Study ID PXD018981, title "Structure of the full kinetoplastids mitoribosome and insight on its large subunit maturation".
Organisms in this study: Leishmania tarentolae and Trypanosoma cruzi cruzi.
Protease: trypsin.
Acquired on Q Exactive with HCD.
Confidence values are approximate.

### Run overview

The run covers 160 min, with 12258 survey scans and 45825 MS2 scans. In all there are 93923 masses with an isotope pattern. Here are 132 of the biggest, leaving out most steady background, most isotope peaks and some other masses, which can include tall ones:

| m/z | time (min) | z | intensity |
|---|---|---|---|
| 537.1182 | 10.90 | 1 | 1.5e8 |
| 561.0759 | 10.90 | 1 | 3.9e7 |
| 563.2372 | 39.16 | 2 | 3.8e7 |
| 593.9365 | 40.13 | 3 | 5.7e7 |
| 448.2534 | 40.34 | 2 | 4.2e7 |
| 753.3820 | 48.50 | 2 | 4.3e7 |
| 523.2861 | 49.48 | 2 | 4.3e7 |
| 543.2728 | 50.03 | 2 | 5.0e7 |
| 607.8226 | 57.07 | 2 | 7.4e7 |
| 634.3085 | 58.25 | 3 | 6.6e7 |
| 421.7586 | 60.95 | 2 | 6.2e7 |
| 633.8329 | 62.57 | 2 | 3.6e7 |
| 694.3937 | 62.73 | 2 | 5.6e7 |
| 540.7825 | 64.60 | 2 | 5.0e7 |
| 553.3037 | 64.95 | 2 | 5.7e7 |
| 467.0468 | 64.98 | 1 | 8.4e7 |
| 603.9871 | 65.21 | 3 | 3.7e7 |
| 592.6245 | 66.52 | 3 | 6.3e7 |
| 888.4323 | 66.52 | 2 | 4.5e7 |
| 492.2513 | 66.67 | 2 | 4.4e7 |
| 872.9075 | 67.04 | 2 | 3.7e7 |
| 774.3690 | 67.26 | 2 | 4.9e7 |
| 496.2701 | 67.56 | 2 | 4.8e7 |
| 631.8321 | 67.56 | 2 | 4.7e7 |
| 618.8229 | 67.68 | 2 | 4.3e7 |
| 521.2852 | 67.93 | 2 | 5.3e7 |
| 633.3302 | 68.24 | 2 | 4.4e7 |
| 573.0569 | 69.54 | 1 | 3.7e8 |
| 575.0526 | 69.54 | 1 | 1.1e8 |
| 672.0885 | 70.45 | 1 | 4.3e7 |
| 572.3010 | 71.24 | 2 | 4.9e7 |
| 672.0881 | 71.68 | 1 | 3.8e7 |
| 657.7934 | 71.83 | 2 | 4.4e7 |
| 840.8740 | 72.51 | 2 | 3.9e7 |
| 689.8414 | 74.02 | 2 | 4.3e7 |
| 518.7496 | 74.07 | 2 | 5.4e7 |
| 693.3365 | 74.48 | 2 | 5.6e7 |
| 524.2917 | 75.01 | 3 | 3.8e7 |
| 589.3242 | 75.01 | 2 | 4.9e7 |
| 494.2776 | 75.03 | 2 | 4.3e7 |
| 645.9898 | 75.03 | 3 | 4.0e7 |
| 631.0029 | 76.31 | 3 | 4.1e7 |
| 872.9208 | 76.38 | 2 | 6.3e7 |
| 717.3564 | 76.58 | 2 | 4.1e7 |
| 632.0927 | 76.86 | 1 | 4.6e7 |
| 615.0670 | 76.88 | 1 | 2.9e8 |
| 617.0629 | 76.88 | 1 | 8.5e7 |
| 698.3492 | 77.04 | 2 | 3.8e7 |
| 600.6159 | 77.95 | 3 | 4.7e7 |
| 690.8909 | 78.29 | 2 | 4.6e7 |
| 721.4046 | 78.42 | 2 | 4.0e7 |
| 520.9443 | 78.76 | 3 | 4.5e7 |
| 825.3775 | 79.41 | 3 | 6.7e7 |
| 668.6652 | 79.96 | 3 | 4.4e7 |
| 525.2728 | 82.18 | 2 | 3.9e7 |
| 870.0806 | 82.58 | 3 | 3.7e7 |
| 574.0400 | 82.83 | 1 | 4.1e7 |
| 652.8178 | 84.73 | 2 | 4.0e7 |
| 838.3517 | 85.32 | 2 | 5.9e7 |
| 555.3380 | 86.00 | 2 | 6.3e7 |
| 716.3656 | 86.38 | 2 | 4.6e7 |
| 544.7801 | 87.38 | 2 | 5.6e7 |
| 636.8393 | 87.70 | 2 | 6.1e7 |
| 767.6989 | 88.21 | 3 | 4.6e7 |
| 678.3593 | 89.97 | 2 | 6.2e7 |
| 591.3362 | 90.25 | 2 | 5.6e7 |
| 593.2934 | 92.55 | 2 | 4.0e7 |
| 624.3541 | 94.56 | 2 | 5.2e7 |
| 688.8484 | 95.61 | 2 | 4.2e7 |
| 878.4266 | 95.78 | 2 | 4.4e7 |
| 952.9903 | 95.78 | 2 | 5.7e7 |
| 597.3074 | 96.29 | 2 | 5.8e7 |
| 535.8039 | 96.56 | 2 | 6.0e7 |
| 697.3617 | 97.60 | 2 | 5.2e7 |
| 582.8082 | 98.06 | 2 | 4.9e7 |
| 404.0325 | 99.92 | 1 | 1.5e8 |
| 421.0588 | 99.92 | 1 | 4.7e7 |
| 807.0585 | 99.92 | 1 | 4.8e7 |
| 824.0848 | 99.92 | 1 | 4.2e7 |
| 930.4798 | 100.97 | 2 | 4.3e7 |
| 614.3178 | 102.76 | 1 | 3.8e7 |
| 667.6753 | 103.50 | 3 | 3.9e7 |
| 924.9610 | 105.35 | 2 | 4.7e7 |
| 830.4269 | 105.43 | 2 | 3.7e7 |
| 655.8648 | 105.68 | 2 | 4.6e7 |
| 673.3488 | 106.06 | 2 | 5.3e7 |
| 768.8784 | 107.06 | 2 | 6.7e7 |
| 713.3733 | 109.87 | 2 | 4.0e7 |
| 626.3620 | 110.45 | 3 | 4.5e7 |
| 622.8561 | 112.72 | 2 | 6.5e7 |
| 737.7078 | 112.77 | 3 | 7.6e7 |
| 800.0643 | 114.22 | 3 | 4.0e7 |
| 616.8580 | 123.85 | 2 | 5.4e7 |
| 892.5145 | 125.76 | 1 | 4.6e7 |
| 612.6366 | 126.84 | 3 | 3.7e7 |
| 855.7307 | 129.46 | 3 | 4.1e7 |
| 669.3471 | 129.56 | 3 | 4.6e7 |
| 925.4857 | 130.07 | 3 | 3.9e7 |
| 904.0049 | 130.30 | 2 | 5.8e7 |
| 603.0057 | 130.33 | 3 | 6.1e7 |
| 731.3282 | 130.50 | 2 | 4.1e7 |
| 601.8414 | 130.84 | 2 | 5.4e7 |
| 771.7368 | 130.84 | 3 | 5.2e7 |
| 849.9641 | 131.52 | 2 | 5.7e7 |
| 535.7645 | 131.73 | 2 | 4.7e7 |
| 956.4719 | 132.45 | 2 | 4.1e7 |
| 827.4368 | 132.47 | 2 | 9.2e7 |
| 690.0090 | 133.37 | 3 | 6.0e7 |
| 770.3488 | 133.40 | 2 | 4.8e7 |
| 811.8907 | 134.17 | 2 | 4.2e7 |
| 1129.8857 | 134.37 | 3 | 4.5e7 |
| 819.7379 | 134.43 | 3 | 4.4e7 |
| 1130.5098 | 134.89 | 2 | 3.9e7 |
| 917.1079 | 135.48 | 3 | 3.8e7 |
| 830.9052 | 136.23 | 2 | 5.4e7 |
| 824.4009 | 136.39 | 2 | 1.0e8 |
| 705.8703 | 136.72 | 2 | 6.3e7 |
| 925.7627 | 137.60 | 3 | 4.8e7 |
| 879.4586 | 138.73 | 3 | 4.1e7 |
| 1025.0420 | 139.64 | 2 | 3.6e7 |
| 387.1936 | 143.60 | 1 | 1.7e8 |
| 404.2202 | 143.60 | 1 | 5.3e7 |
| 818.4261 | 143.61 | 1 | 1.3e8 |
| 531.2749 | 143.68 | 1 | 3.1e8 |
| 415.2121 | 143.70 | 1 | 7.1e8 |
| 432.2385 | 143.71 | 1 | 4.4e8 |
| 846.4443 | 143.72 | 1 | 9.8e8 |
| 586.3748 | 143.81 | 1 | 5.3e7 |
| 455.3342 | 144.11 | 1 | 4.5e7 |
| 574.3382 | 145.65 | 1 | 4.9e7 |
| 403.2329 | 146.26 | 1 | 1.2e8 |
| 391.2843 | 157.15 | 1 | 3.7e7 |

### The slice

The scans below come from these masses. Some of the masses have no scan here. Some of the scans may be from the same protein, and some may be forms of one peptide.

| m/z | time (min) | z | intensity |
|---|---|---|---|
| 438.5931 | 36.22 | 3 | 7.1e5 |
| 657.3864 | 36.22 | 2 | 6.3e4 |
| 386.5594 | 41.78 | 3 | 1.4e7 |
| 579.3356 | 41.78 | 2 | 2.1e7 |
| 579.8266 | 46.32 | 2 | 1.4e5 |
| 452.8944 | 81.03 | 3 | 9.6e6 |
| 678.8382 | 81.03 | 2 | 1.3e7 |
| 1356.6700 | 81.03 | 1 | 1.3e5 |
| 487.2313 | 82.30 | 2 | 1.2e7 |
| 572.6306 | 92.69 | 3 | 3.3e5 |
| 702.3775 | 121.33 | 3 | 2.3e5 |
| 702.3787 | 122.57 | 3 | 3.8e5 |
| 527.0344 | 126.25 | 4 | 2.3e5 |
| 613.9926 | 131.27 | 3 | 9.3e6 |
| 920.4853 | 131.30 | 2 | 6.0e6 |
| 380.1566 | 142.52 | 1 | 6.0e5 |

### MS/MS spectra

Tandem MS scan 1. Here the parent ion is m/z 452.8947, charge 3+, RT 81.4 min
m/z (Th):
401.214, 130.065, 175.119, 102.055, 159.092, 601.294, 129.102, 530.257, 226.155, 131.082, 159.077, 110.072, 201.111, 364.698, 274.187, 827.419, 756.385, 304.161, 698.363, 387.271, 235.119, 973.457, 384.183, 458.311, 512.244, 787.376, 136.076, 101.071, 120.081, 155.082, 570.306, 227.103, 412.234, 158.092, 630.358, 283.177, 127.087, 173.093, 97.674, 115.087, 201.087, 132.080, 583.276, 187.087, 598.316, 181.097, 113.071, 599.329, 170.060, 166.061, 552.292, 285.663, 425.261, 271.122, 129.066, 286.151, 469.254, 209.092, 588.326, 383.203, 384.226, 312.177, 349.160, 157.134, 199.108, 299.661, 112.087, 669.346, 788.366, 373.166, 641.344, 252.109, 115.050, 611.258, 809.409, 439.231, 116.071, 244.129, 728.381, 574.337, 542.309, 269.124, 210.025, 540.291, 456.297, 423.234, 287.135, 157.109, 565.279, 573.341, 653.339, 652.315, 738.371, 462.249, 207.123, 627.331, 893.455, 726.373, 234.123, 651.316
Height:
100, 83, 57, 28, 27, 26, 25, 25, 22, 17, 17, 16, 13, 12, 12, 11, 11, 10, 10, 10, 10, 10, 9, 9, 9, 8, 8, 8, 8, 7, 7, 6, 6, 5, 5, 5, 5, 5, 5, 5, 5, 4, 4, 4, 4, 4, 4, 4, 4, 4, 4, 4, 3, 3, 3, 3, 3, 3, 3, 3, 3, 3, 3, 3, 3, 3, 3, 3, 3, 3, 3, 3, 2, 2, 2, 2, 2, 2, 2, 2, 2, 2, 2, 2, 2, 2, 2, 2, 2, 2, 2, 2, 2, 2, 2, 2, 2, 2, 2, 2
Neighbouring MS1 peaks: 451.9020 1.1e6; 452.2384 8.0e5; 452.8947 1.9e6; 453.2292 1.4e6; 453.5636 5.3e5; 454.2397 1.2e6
Rank 1: TGPKWWAEPER
Assignment confidence: 0.99
Source protein: Uncharacterized protein (LtaPh_2211700, A0A640KGL0)
Ions assigned: y3 401.214, y1 175.119, imm. E 102.055, imm. W 159.092, y5 601.294, y4 530.257, int. PK 226.155, a2 131.082, b2 159.077, y3²⁺ 201.111, b7 827.419, b6 756.385, y2 304.161, y7 973.457, y4-H2O 512.244, y6 787.376, int. GP 155.082, b5 570.306, int. EP 227.103, int. PKW 412.234, y1-NH3 158.092, int. GPK 283.177, int. GP-CO 127.087, int. AE-CO 173.093, int. AE 201.087, int. PKWW 598.316, b5-H2O 552.292, y2-H2O 286.151, int. GPKW 469.254, int. EP-H2O 209.092, y3-H2O 383.203, b4 384.226, int. EP-CO 199.108, imm. R-NH3 112.087, int. PKWWA 669.346, int. WW 373.166, b7-H2O 809.409, a5 542.309, y2-NH3 287.135, y1-H2O 157.109, b6-H2O 738.371
Probably co-isolated: LPHNFDGDALVR, 3+, precursor 451.90. Ions: y2 274.187, y3 387.271, y4 458.311, b4 462.249, y6 630.358

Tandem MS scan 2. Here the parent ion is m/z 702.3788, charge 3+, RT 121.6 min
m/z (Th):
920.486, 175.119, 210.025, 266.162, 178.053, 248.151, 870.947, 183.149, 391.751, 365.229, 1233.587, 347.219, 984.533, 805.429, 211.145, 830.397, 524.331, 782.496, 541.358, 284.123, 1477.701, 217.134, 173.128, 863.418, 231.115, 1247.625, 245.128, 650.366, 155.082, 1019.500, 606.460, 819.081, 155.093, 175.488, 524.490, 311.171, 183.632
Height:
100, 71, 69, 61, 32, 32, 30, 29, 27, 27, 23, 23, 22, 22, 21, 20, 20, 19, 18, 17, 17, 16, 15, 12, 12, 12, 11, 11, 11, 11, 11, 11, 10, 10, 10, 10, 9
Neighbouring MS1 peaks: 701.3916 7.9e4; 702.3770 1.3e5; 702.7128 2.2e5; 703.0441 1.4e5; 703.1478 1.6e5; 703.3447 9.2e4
Rank 1: HKVMYFTMGIDQLPLRR
Assignment confidence: 0.99
Source protein: Uncharacterized protein (LtaPh_2211700, A0A640KGL0)
Ions assigned: y15²⁺ 920.486, y1 175.119, b2 266.162, b2-H2O 248.151, y14²⁺ 870.947, int. LP-CO 183.149, y6²⁺ 391.751, b3 365.229, b3-H2O 347.219, y16²⁺ 984.533, y13²⁺ 805.429, int. LP 211.145, y4-NH3 524.331, y6 782.496, y4 541.358, int. VM 231.115, y11²⁺ 650.366

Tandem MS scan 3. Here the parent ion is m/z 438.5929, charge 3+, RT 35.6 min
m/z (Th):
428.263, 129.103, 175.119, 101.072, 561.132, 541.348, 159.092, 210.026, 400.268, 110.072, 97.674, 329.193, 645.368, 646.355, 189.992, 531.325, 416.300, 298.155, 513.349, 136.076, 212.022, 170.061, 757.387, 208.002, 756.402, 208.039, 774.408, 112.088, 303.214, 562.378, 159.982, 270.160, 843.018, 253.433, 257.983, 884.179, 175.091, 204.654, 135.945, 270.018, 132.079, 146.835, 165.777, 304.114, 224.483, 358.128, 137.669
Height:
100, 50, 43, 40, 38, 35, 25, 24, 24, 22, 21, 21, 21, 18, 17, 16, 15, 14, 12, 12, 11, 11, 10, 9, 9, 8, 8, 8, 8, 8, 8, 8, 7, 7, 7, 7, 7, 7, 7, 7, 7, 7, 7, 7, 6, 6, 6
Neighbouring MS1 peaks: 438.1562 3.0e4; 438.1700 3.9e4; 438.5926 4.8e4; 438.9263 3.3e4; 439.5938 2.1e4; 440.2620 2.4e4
Rank 1: RTAVIQNDLKR
Assignment confidence: 0.99
Source protein: Uncharacterized protein (LtaPh_2211700, A0A640KGL0)
Ions assigned: b4 428.263, y1 175.119, imm. Q 101.072, b5 541.348, a4 400.268, b3 329.193, y5 645.368, y4 531.325, y3 416.300, a5 513.349, y6-NH3 756.402, imm. R-NH3 112.088, y2 303.214

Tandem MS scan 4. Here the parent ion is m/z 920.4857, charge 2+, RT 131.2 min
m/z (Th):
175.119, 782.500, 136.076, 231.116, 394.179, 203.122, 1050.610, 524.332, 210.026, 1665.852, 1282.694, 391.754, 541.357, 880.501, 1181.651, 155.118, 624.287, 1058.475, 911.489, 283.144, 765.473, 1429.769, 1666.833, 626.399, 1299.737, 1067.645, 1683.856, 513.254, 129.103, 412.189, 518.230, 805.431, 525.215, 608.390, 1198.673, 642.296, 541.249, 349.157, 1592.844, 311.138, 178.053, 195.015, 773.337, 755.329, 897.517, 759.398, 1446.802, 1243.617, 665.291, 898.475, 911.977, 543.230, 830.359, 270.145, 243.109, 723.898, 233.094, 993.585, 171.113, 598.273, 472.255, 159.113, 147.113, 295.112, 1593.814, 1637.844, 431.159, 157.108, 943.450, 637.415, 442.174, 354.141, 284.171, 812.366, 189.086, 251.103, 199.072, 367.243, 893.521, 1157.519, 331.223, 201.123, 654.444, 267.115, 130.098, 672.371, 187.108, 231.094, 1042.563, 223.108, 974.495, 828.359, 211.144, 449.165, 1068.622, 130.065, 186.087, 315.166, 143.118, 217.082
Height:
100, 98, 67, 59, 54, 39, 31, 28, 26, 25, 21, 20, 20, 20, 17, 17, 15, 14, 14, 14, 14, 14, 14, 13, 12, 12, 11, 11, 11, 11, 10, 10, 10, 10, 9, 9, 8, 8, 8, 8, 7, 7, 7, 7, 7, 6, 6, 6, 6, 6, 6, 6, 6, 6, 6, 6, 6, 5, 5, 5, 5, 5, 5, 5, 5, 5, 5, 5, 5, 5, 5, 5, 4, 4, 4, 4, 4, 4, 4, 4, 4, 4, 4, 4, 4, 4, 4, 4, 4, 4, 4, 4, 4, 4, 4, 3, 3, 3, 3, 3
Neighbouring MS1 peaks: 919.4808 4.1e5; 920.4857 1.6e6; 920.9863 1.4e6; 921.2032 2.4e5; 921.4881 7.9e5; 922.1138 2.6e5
Relative to scan 2, the neutral mass is about 265.16 Da lighter. The peaks in common include scan 2's y1, y4, y6 and y13²⁺.
Rank 1: VMYFTMGIDQLPLRR
Assignment confidence: 0.99
Source protein: Uncharacterized protein (LtaPh_2211700, A0A640KGL0)
Ions assigned: y1 175.119, y6 782.500, imm. Y 136.076, b2 231.116, b3 394.179, a2 203.122, y9-NH3 1050.610, y4-NH3 524.332, b14 1665.852, y11-NH3 1282.694, y4 541.357, y7-NH3 880.501, y10-NH3 1181.651, b5-H2O 624.287, b9 1058.475, prec-H2O²⁺ 911.489, int. YF-CO 283.144, y6-NH3 765.473, y12-NH3 1429.769, y9 1067.645, a4 513.254, int. YFT 412.189, y13²⁺ 805.431, y10 1198.673, b5 642.296, b4 541.249, y13-NH3 1592.844, int. YF 311.138, b6 773.337, b6-H2O 755.329, y12 1446.802, prec-NH3²⁺ 911.977, int. MYFT 543.230, b7 830.359, y12²⁺ 723.898, int. TM 233.094, y8-NH3 993.585, int. GI 171.113, int. MY 295.112, y1-H2O 157.108, b8 943.450, y5-NH3 637.415, int. PLR 367.243, y2 331.223, y5 654.444, int. MY-CO 267.115, int. LP 211.144, int. GI-CO 143.118

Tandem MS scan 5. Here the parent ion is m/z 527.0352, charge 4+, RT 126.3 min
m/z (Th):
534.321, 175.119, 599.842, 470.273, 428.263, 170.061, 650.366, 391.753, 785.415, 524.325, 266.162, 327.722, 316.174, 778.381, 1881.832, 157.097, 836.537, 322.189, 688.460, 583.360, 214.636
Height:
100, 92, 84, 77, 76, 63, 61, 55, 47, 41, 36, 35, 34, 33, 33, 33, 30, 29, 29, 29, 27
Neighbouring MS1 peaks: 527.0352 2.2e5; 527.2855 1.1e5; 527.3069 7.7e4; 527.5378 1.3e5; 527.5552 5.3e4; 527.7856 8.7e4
Same neutral mass as scan 2, in a different charge state, but 5 min later. The peaks in common include that scan's b2, y1, y6²⁺ and y11²⁺.
Rank 1: HKVMYFTMGIDQLPLRR
Assignment confidence: 0.90
Source protein: Uncharacterized protein (LtaPh_2211700, A0A640KGL0)
Ions assigned: y9²⁺ 534.321, y1 175.119, y10²⁺ 599.842, y11²⁺ 650.366, y6²⁺ 391.753, b2 266.162, y5²⁺ 327.722

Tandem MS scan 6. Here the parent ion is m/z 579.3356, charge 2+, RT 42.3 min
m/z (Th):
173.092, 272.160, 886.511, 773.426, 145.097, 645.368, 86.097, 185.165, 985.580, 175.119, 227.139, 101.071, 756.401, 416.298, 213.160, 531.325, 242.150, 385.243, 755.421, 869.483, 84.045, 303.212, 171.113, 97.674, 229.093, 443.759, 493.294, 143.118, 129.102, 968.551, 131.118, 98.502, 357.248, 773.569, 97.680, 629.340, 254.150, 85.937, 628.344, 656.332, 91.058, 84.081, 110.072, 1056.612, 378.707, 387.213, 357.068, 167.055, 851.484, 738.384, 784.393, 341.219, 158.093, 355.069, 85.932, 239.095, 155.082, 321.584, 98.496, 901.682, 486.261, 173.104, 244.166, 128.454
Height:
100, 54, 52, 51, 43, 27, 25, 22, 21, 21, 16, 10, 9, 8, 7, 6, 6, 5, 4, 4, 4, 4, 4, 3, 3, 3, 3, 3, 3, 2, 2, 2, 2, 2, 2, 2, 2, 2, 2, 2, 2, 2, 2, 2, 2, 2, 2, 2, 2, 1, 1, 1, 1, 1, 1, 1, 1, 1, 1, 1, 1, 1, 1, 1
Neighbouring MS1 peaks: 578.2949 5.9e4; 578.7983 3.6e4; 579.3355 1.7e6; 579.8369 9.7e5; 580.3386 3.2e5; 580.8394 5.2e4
Against scan 3, the neutral mass is about 156.10 Da lighter. Shared peaks include scan 3's y1, y2, y3, y4 and y5. Shifted by that mass: scan 3's b3 to 173.092 (b2 here), b4 to 272.160 (b3 here), b5 to 385.243 (b4 here).
Rank 1: TAVIQNDLKR
Assignment confidence: 0.99
Source protein: Uncharacterized protein (LtaPh_2211700, A0A640KGL0)
Ions assigned: b2 173.092, b3 272.160, y7 886.511, y6 773.426, a2 145.097, y5 645.368, imm. L/I 86.097, int. VI-CO 185.165, y8 985.580, y1 175.119, imm. Q 101.071, y6-NH3 756.401, y3 416.298, int. VI 213.160, y4 531.325, int. IQ 242.150, b4 385.243, y6-H2O 755.421, y7-NH3 869.483, imm. Q-NH3 84.045, y2 303.212, int. AV 171.113, y7²⁺ 443.759, y8²⁺ 493.294, int. AV-CO 143.118, y8-NH3 968.551, a4 357.248, b3-H2O 254.150, y5-NH3 628.344, imm. K-NH3 84.081, y9 1056.612, y6-NH3²⁺ 378.707, y6²⁺ 387.213, int. VIQ 341.219, y1-NH3 158.093, b2-H2O 155.082, a3 244.166

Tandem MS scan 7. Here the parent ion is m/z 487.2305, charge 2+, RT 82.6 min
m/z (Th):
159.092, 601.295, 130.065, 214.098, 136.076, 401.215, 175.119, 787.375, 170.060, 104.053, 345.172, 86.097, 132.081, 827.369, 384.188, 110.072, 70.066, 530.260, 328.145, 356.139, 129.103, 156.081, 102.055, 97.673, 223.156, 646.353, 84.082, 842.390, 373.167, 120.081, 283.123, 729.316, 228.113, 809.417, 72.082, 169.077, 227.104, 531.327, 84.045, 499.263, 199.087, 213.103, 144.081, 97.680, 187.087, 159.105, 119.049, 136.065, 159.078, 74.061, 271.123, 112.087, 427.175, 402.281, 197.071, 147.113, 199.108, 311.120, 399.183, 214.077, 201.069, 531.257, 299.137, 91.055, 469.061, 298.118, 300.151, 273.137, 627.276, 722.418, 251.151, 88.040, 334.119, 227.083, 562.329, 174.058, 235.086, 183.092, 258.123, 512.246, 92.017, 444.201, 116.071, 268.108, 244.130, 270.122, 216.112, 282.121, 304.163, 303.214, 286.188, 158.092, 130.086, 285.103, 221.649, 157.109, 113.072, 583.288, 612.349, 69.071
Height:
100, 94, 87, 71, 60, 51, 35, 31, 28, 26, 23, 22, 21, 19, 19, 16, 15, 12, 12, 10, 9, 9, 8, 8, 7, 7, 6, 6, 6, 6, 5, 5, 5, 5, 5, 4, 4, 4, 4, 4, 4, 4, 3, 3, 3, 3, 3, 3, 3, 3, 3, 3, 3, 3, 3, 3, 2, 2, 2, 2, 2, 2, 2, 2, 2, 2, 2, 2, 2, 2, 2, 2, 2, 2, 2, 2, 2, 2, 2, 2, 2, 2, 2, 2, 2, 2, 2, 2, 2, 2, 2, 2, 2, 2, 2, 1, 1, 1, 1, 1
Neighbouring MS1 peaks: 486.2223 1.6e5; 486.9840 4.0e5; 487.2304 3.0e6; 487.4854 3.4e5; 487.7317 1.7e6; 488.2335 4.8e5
Relative to scan 1, this peptide measures about 383.22 Da lighter. Recurring here: that scan's y1, y2, y3, y4, y5 and y6. Shifted by that mass: that scan's b6 to 373.167 (b2 here), b7 to 444.201 (b3 here).
Rank 1: WWAEPER
Assignment confidence: 0.99
Source protein: Uncharacterized protein (LtaPh_2211700, A0A640KGL0)
Ions assigned: imm. W 159.092, y5 601.295, y3 401.215, y1 175.119, y6 787.375, a2 345.172, y3-NH3 384.188, imm. P 70.066, y4 530.260, imm. E 102.055, b2 373.167, imm. E-H2O 84.045, imm. R-NH3 112.087, y4-H2O 512.246, b3 444.201, y2 304.163, y1-NH3 158.092, y1-H2O 157.109, y5-H2O 583.288

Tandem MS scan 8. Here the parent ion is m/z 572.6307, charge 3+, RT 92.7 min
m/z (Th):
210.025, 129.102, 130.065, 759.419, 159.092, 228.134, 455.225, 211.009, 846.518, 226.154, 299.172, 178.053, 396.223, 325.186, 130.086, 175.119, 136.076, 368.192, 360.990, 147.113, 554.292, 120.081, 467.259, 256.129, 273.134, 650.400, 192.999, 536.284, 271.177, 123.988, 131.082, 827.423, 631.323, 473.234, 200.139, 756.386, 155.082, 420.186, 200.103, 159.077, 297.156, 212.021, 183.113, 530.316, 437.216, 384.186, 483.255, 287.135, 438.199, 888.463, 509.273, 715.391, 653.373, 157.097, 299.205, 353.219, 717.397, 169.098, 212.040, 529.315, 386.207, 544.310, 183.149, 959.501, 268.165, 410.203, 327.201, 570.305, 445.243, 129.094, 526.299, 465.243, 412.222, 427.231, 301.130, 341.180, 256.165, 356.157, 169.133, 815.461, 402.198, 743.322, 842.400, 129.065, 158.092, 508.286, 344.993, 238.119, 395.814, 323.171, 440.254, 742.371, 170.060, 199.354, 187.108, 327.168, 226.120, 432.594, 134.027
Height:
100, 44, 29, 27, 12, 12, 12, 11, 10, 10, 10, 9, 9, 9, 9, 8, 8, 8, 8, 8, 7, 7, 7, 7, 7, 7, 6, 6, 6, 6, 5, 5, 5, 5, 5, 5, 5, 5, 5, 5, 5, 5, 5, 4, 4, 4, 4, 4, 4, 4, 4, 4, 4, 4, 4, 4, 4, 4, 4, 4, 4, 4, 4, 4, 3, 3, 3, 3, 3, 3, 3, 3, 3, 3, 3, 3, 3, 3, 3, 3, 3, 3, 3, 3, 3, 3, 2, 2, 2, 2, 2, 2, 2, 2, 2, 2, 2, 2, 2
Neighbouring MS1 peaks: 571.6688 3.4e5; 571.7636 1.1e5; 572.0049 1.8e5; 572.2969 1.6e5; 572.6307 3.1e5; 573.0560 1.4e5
Rank 1: TGPKWWAEPERMVK picked at isotope +1
Assignment confidence: 0.99
Source protein: Uncharacterized protein (LtaPh_2211700, A0A640KGL0)
Ions assigned: y1-H2O 129.102, y6 759.419, imm. W 159.092, a3 228.134, y1-NH3 130.086, y1 147.113, b3 256.129, a2 131.082, b7 827.423, b6 756.386, b2 159.077, y7 888.463, y8 959.501, b5 570.305, b3-H2O 238.119, y5-NH3²⁺ 323.171

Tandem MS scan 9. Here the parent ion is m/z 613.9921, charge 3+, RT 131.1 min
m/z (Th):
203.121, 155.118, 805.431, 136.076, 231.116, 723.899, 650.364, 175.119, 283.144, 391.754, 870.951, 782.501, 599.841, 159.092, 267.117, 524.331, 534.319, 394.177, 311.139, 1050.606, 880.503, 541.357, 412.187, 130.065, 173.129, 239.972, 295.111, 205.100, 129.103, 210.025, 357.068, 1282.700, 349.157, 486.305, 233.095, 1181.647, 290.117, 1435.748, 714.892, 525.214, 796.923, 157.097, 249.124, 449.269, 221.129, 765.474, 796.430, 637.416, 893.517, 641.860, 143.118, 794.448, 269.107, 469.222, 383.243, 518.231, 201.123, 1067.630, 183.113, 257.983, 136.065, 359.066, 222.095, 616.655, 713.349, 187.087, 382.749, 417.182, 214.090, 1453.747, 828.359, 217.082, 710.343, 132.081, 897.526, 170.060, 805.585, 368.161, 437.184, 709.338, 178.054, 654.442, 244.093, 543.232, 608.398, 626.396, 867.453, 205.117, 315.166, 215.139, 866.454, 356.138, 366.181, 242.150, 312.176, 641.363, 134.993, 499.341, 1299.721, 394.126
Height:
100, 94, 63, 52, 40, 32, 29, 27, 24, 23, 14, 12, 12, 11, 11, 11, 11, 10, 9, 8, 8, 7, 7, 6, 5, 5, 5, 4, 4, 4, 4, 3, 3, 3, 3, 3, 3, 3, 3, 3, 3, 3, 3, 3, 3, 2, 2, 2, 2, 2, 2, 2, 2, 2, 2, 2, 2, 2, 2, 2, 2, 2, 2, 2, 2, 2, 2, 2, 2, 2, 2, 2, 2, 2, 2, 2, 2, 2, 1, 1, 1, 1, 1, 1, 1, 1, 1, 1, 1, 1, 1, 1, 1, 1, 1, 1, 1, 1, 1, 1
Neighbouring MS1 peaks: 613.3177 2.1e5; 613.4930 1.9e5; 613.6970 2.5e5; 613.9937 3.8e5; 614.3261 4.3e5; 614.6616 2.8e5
Same neutral mass as scan 4, at another charge and at about the same time. The peaks in common include scan 4's b3, y1, y4, y5, y6, y9, y12²⁺ and y13²⁺.
Rank 1: VMYFTMGIDQLPLRR
Assignment confidence: 0.99
Source protein: Uncharacterized protein (LtaPh_2211700, A0A640KGL0)
Ions assigned: a2 203.121, y13²⁺ 805.431, imm. Y 136.076, b2 231.116, y12²⁺ 723.899, y11²⁺ 650.364, y1 175.119, int. YF-CO 283.144, y6²⁺ 391.754, y14²⁺ 870.951, y6 782.501, y10²⁺ 599.841, int. MY-CO 267.117, y4-NH3 524.331, y9²⁺ 534.319, b3 394.177, int. YF 311.139, y9-NH3 1050.606, y7-NH3 880.503, y4 541.357, int. YFT 412.187, int. MY 295.111, int. TM-CO 205.100, y11-NH3 1282.700, int. TM 233.095, y10-NH3 1181.647, int. TMG 290.117, y12-H2O²⁺ 714.892, y13-NH3²⁺ 796.923, int. FT 249.124, y7²⁺ 449.269, int. FT-CO 221.129, y6-NH3 765.474, y13-H2O²⁺ 796.430, y5-NH3 637.416, y6-NH3²⁺ 383.243, y9 1067.630, int. MGID 417.182, y7 897.526, int. FTMG 437.184, y5 654.442, int. DQ 244.093, a3 366.181, int. QL 242.150, y11-H2O²⁺ 641.363, y11 1299.721

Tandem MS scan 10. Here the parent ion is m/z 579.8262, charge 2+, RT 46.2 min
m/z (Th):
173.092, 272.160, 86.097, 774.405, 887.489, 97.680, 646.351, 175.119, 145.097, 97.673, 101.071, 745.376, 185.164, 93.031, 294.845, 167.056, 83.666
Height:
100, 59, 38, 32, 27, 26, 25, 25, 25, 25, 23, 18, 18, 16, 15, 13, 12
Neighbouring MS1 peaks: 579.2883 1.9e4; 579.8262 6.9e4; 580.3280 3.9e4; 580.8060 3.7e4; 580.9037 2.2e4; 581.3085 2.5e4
Compared with scan 6, this peptide measures about 0.98 Da heavier. Shared peaks include that scan's b2, b3 and y1. Shifted by that mass: scan 6's y5 to 646.351, y6 to 774.405, y7 to 887.489.
Rank 1: TAVIQN[+0.9840]DLKR
Assignment confidence: 0.90
Source protein: Uncharacterized protein (LtaPh_2211700, A0A640KGL0)
Ions assigned: b2 173.092, b3 272.160, imm. L/I 86.097, y6 774.405, y7 887.489, y5 646.351, y1 175.119, a2 145.097, imm. Q 101.071

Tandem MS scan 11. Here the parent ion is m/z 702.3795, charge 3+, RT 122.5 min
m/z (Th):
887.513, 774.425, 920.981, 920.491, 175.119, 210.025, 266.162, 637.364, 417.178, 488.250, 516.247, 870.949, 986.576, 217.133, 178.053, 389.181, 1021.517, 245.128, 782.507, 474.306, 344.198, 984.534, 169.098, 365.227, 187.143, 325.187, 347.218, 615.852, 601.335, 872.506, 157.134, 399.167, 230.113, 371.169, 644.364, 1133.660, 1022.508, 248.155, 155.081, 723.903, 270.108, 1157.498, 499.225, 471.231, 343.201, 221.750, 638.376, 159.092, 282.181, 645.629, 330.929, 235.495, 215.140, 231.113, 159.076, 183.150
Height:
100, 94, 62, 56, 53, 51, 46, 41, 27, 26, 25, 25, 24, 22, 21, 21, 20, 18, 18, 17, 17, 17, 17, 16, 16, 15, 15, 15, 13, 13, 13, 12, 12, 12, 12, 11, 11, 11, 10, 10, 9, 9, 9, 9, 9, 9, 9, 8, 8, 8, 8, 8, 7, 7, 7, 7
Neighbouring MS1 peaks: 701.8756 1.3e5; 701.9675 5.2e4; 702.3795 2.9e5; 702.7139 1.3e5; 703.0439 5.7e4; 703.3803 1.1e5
The same precursor as scan 2. Recurring here: that scan's b2, b3, y1, y6, y14²⁺, y15²⁺ and y16²⁺.
Rank 1: HKVMYFTMGIDQLPLRR
Assignment confidence: 0.90
Source protein: Uncharacterized protein (LtaPh_2211700, A0A640KGL0)
Ions assigned: y15²⁺ 920.491, y1 175.119, b2 266.162, y14²⁺ 870.949, y6 782.507, y16²⁺ 984.534, b3 365.227, b3-H2O 347.218, b2-H2O 248.155, y12²⁺ 723.903

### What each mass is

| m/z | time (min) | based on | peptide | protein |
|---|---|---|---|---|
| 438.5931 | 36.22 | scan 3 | RTAVIQNDLKR | Uncharacterized protein (A0A640KGL0) |
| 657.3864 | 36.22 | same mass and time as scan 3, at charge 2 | RTAVIQNDLKR | Uncharacterized protein (A0A640KGL0) |
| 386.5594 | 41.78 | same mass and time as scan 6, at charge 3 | TAVIQNDLKR | Uncharacterized protein (A0A640KGL0) |
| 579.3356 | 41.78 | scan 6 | TAVIQNDLKR | Uncharacterized protein (A0A640KGL0) |
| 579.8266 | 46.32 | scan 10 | TAVIQN[+0.9840]DLKR | Uncharacterized protein (A0A640KGL0) |
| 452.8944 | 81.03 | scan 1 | TGPKWWAEPER | Uncharacterized protein (A0A640KGL0) |
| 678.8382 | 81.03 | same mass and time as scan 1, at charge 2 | TGPKWWAEPER | Uncharacterized protein (A0A640KGL0) |
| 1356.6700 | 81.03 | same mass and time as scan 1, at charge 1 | TGPKWWAEPER | Uncharacterized protein (A0A640KGL0) |
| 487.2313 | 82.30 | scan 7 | WWAEPER | Uncharacterized protein (A0A640KGL0) |
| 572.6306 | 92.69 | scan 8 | TGPKWWAEPERMVK picked at isotope +1 | Uncharacterized protein (A0A640KGL0) |
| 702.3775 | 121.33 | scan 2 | HKVMYFTMGIDQLPLRR | Uncharacterized protein (A0A640KGL0) |
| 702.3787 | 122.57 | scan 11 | HKVMYFTMGIDQLPLRR | Uncharacterized protein (A0A640KGL0) |
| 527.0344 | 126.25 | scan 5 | HKVMYFTMGIDQLPLRR | Uncharacterized protein (A0A640KGL0) |
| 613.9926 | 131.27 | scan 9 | VMYFTMGIDQLPLRR | Uncharacterized protein (A0A640KGL0) |
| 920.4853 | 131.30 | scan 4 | VMYFTMGIDQLPLRR | Uncharacterized protein (A0A640KGL0) |
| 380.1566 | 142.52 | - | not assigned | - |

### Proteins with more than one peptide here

- Scans 1, 2, 3, 4, 5, 6, 7, 8, 9, 10 and 11: 7 peptides of Uncharacterized protein (LtaPh_2211700, A0A640KGL0). These scans cover residues 27-67 of its 163 residues.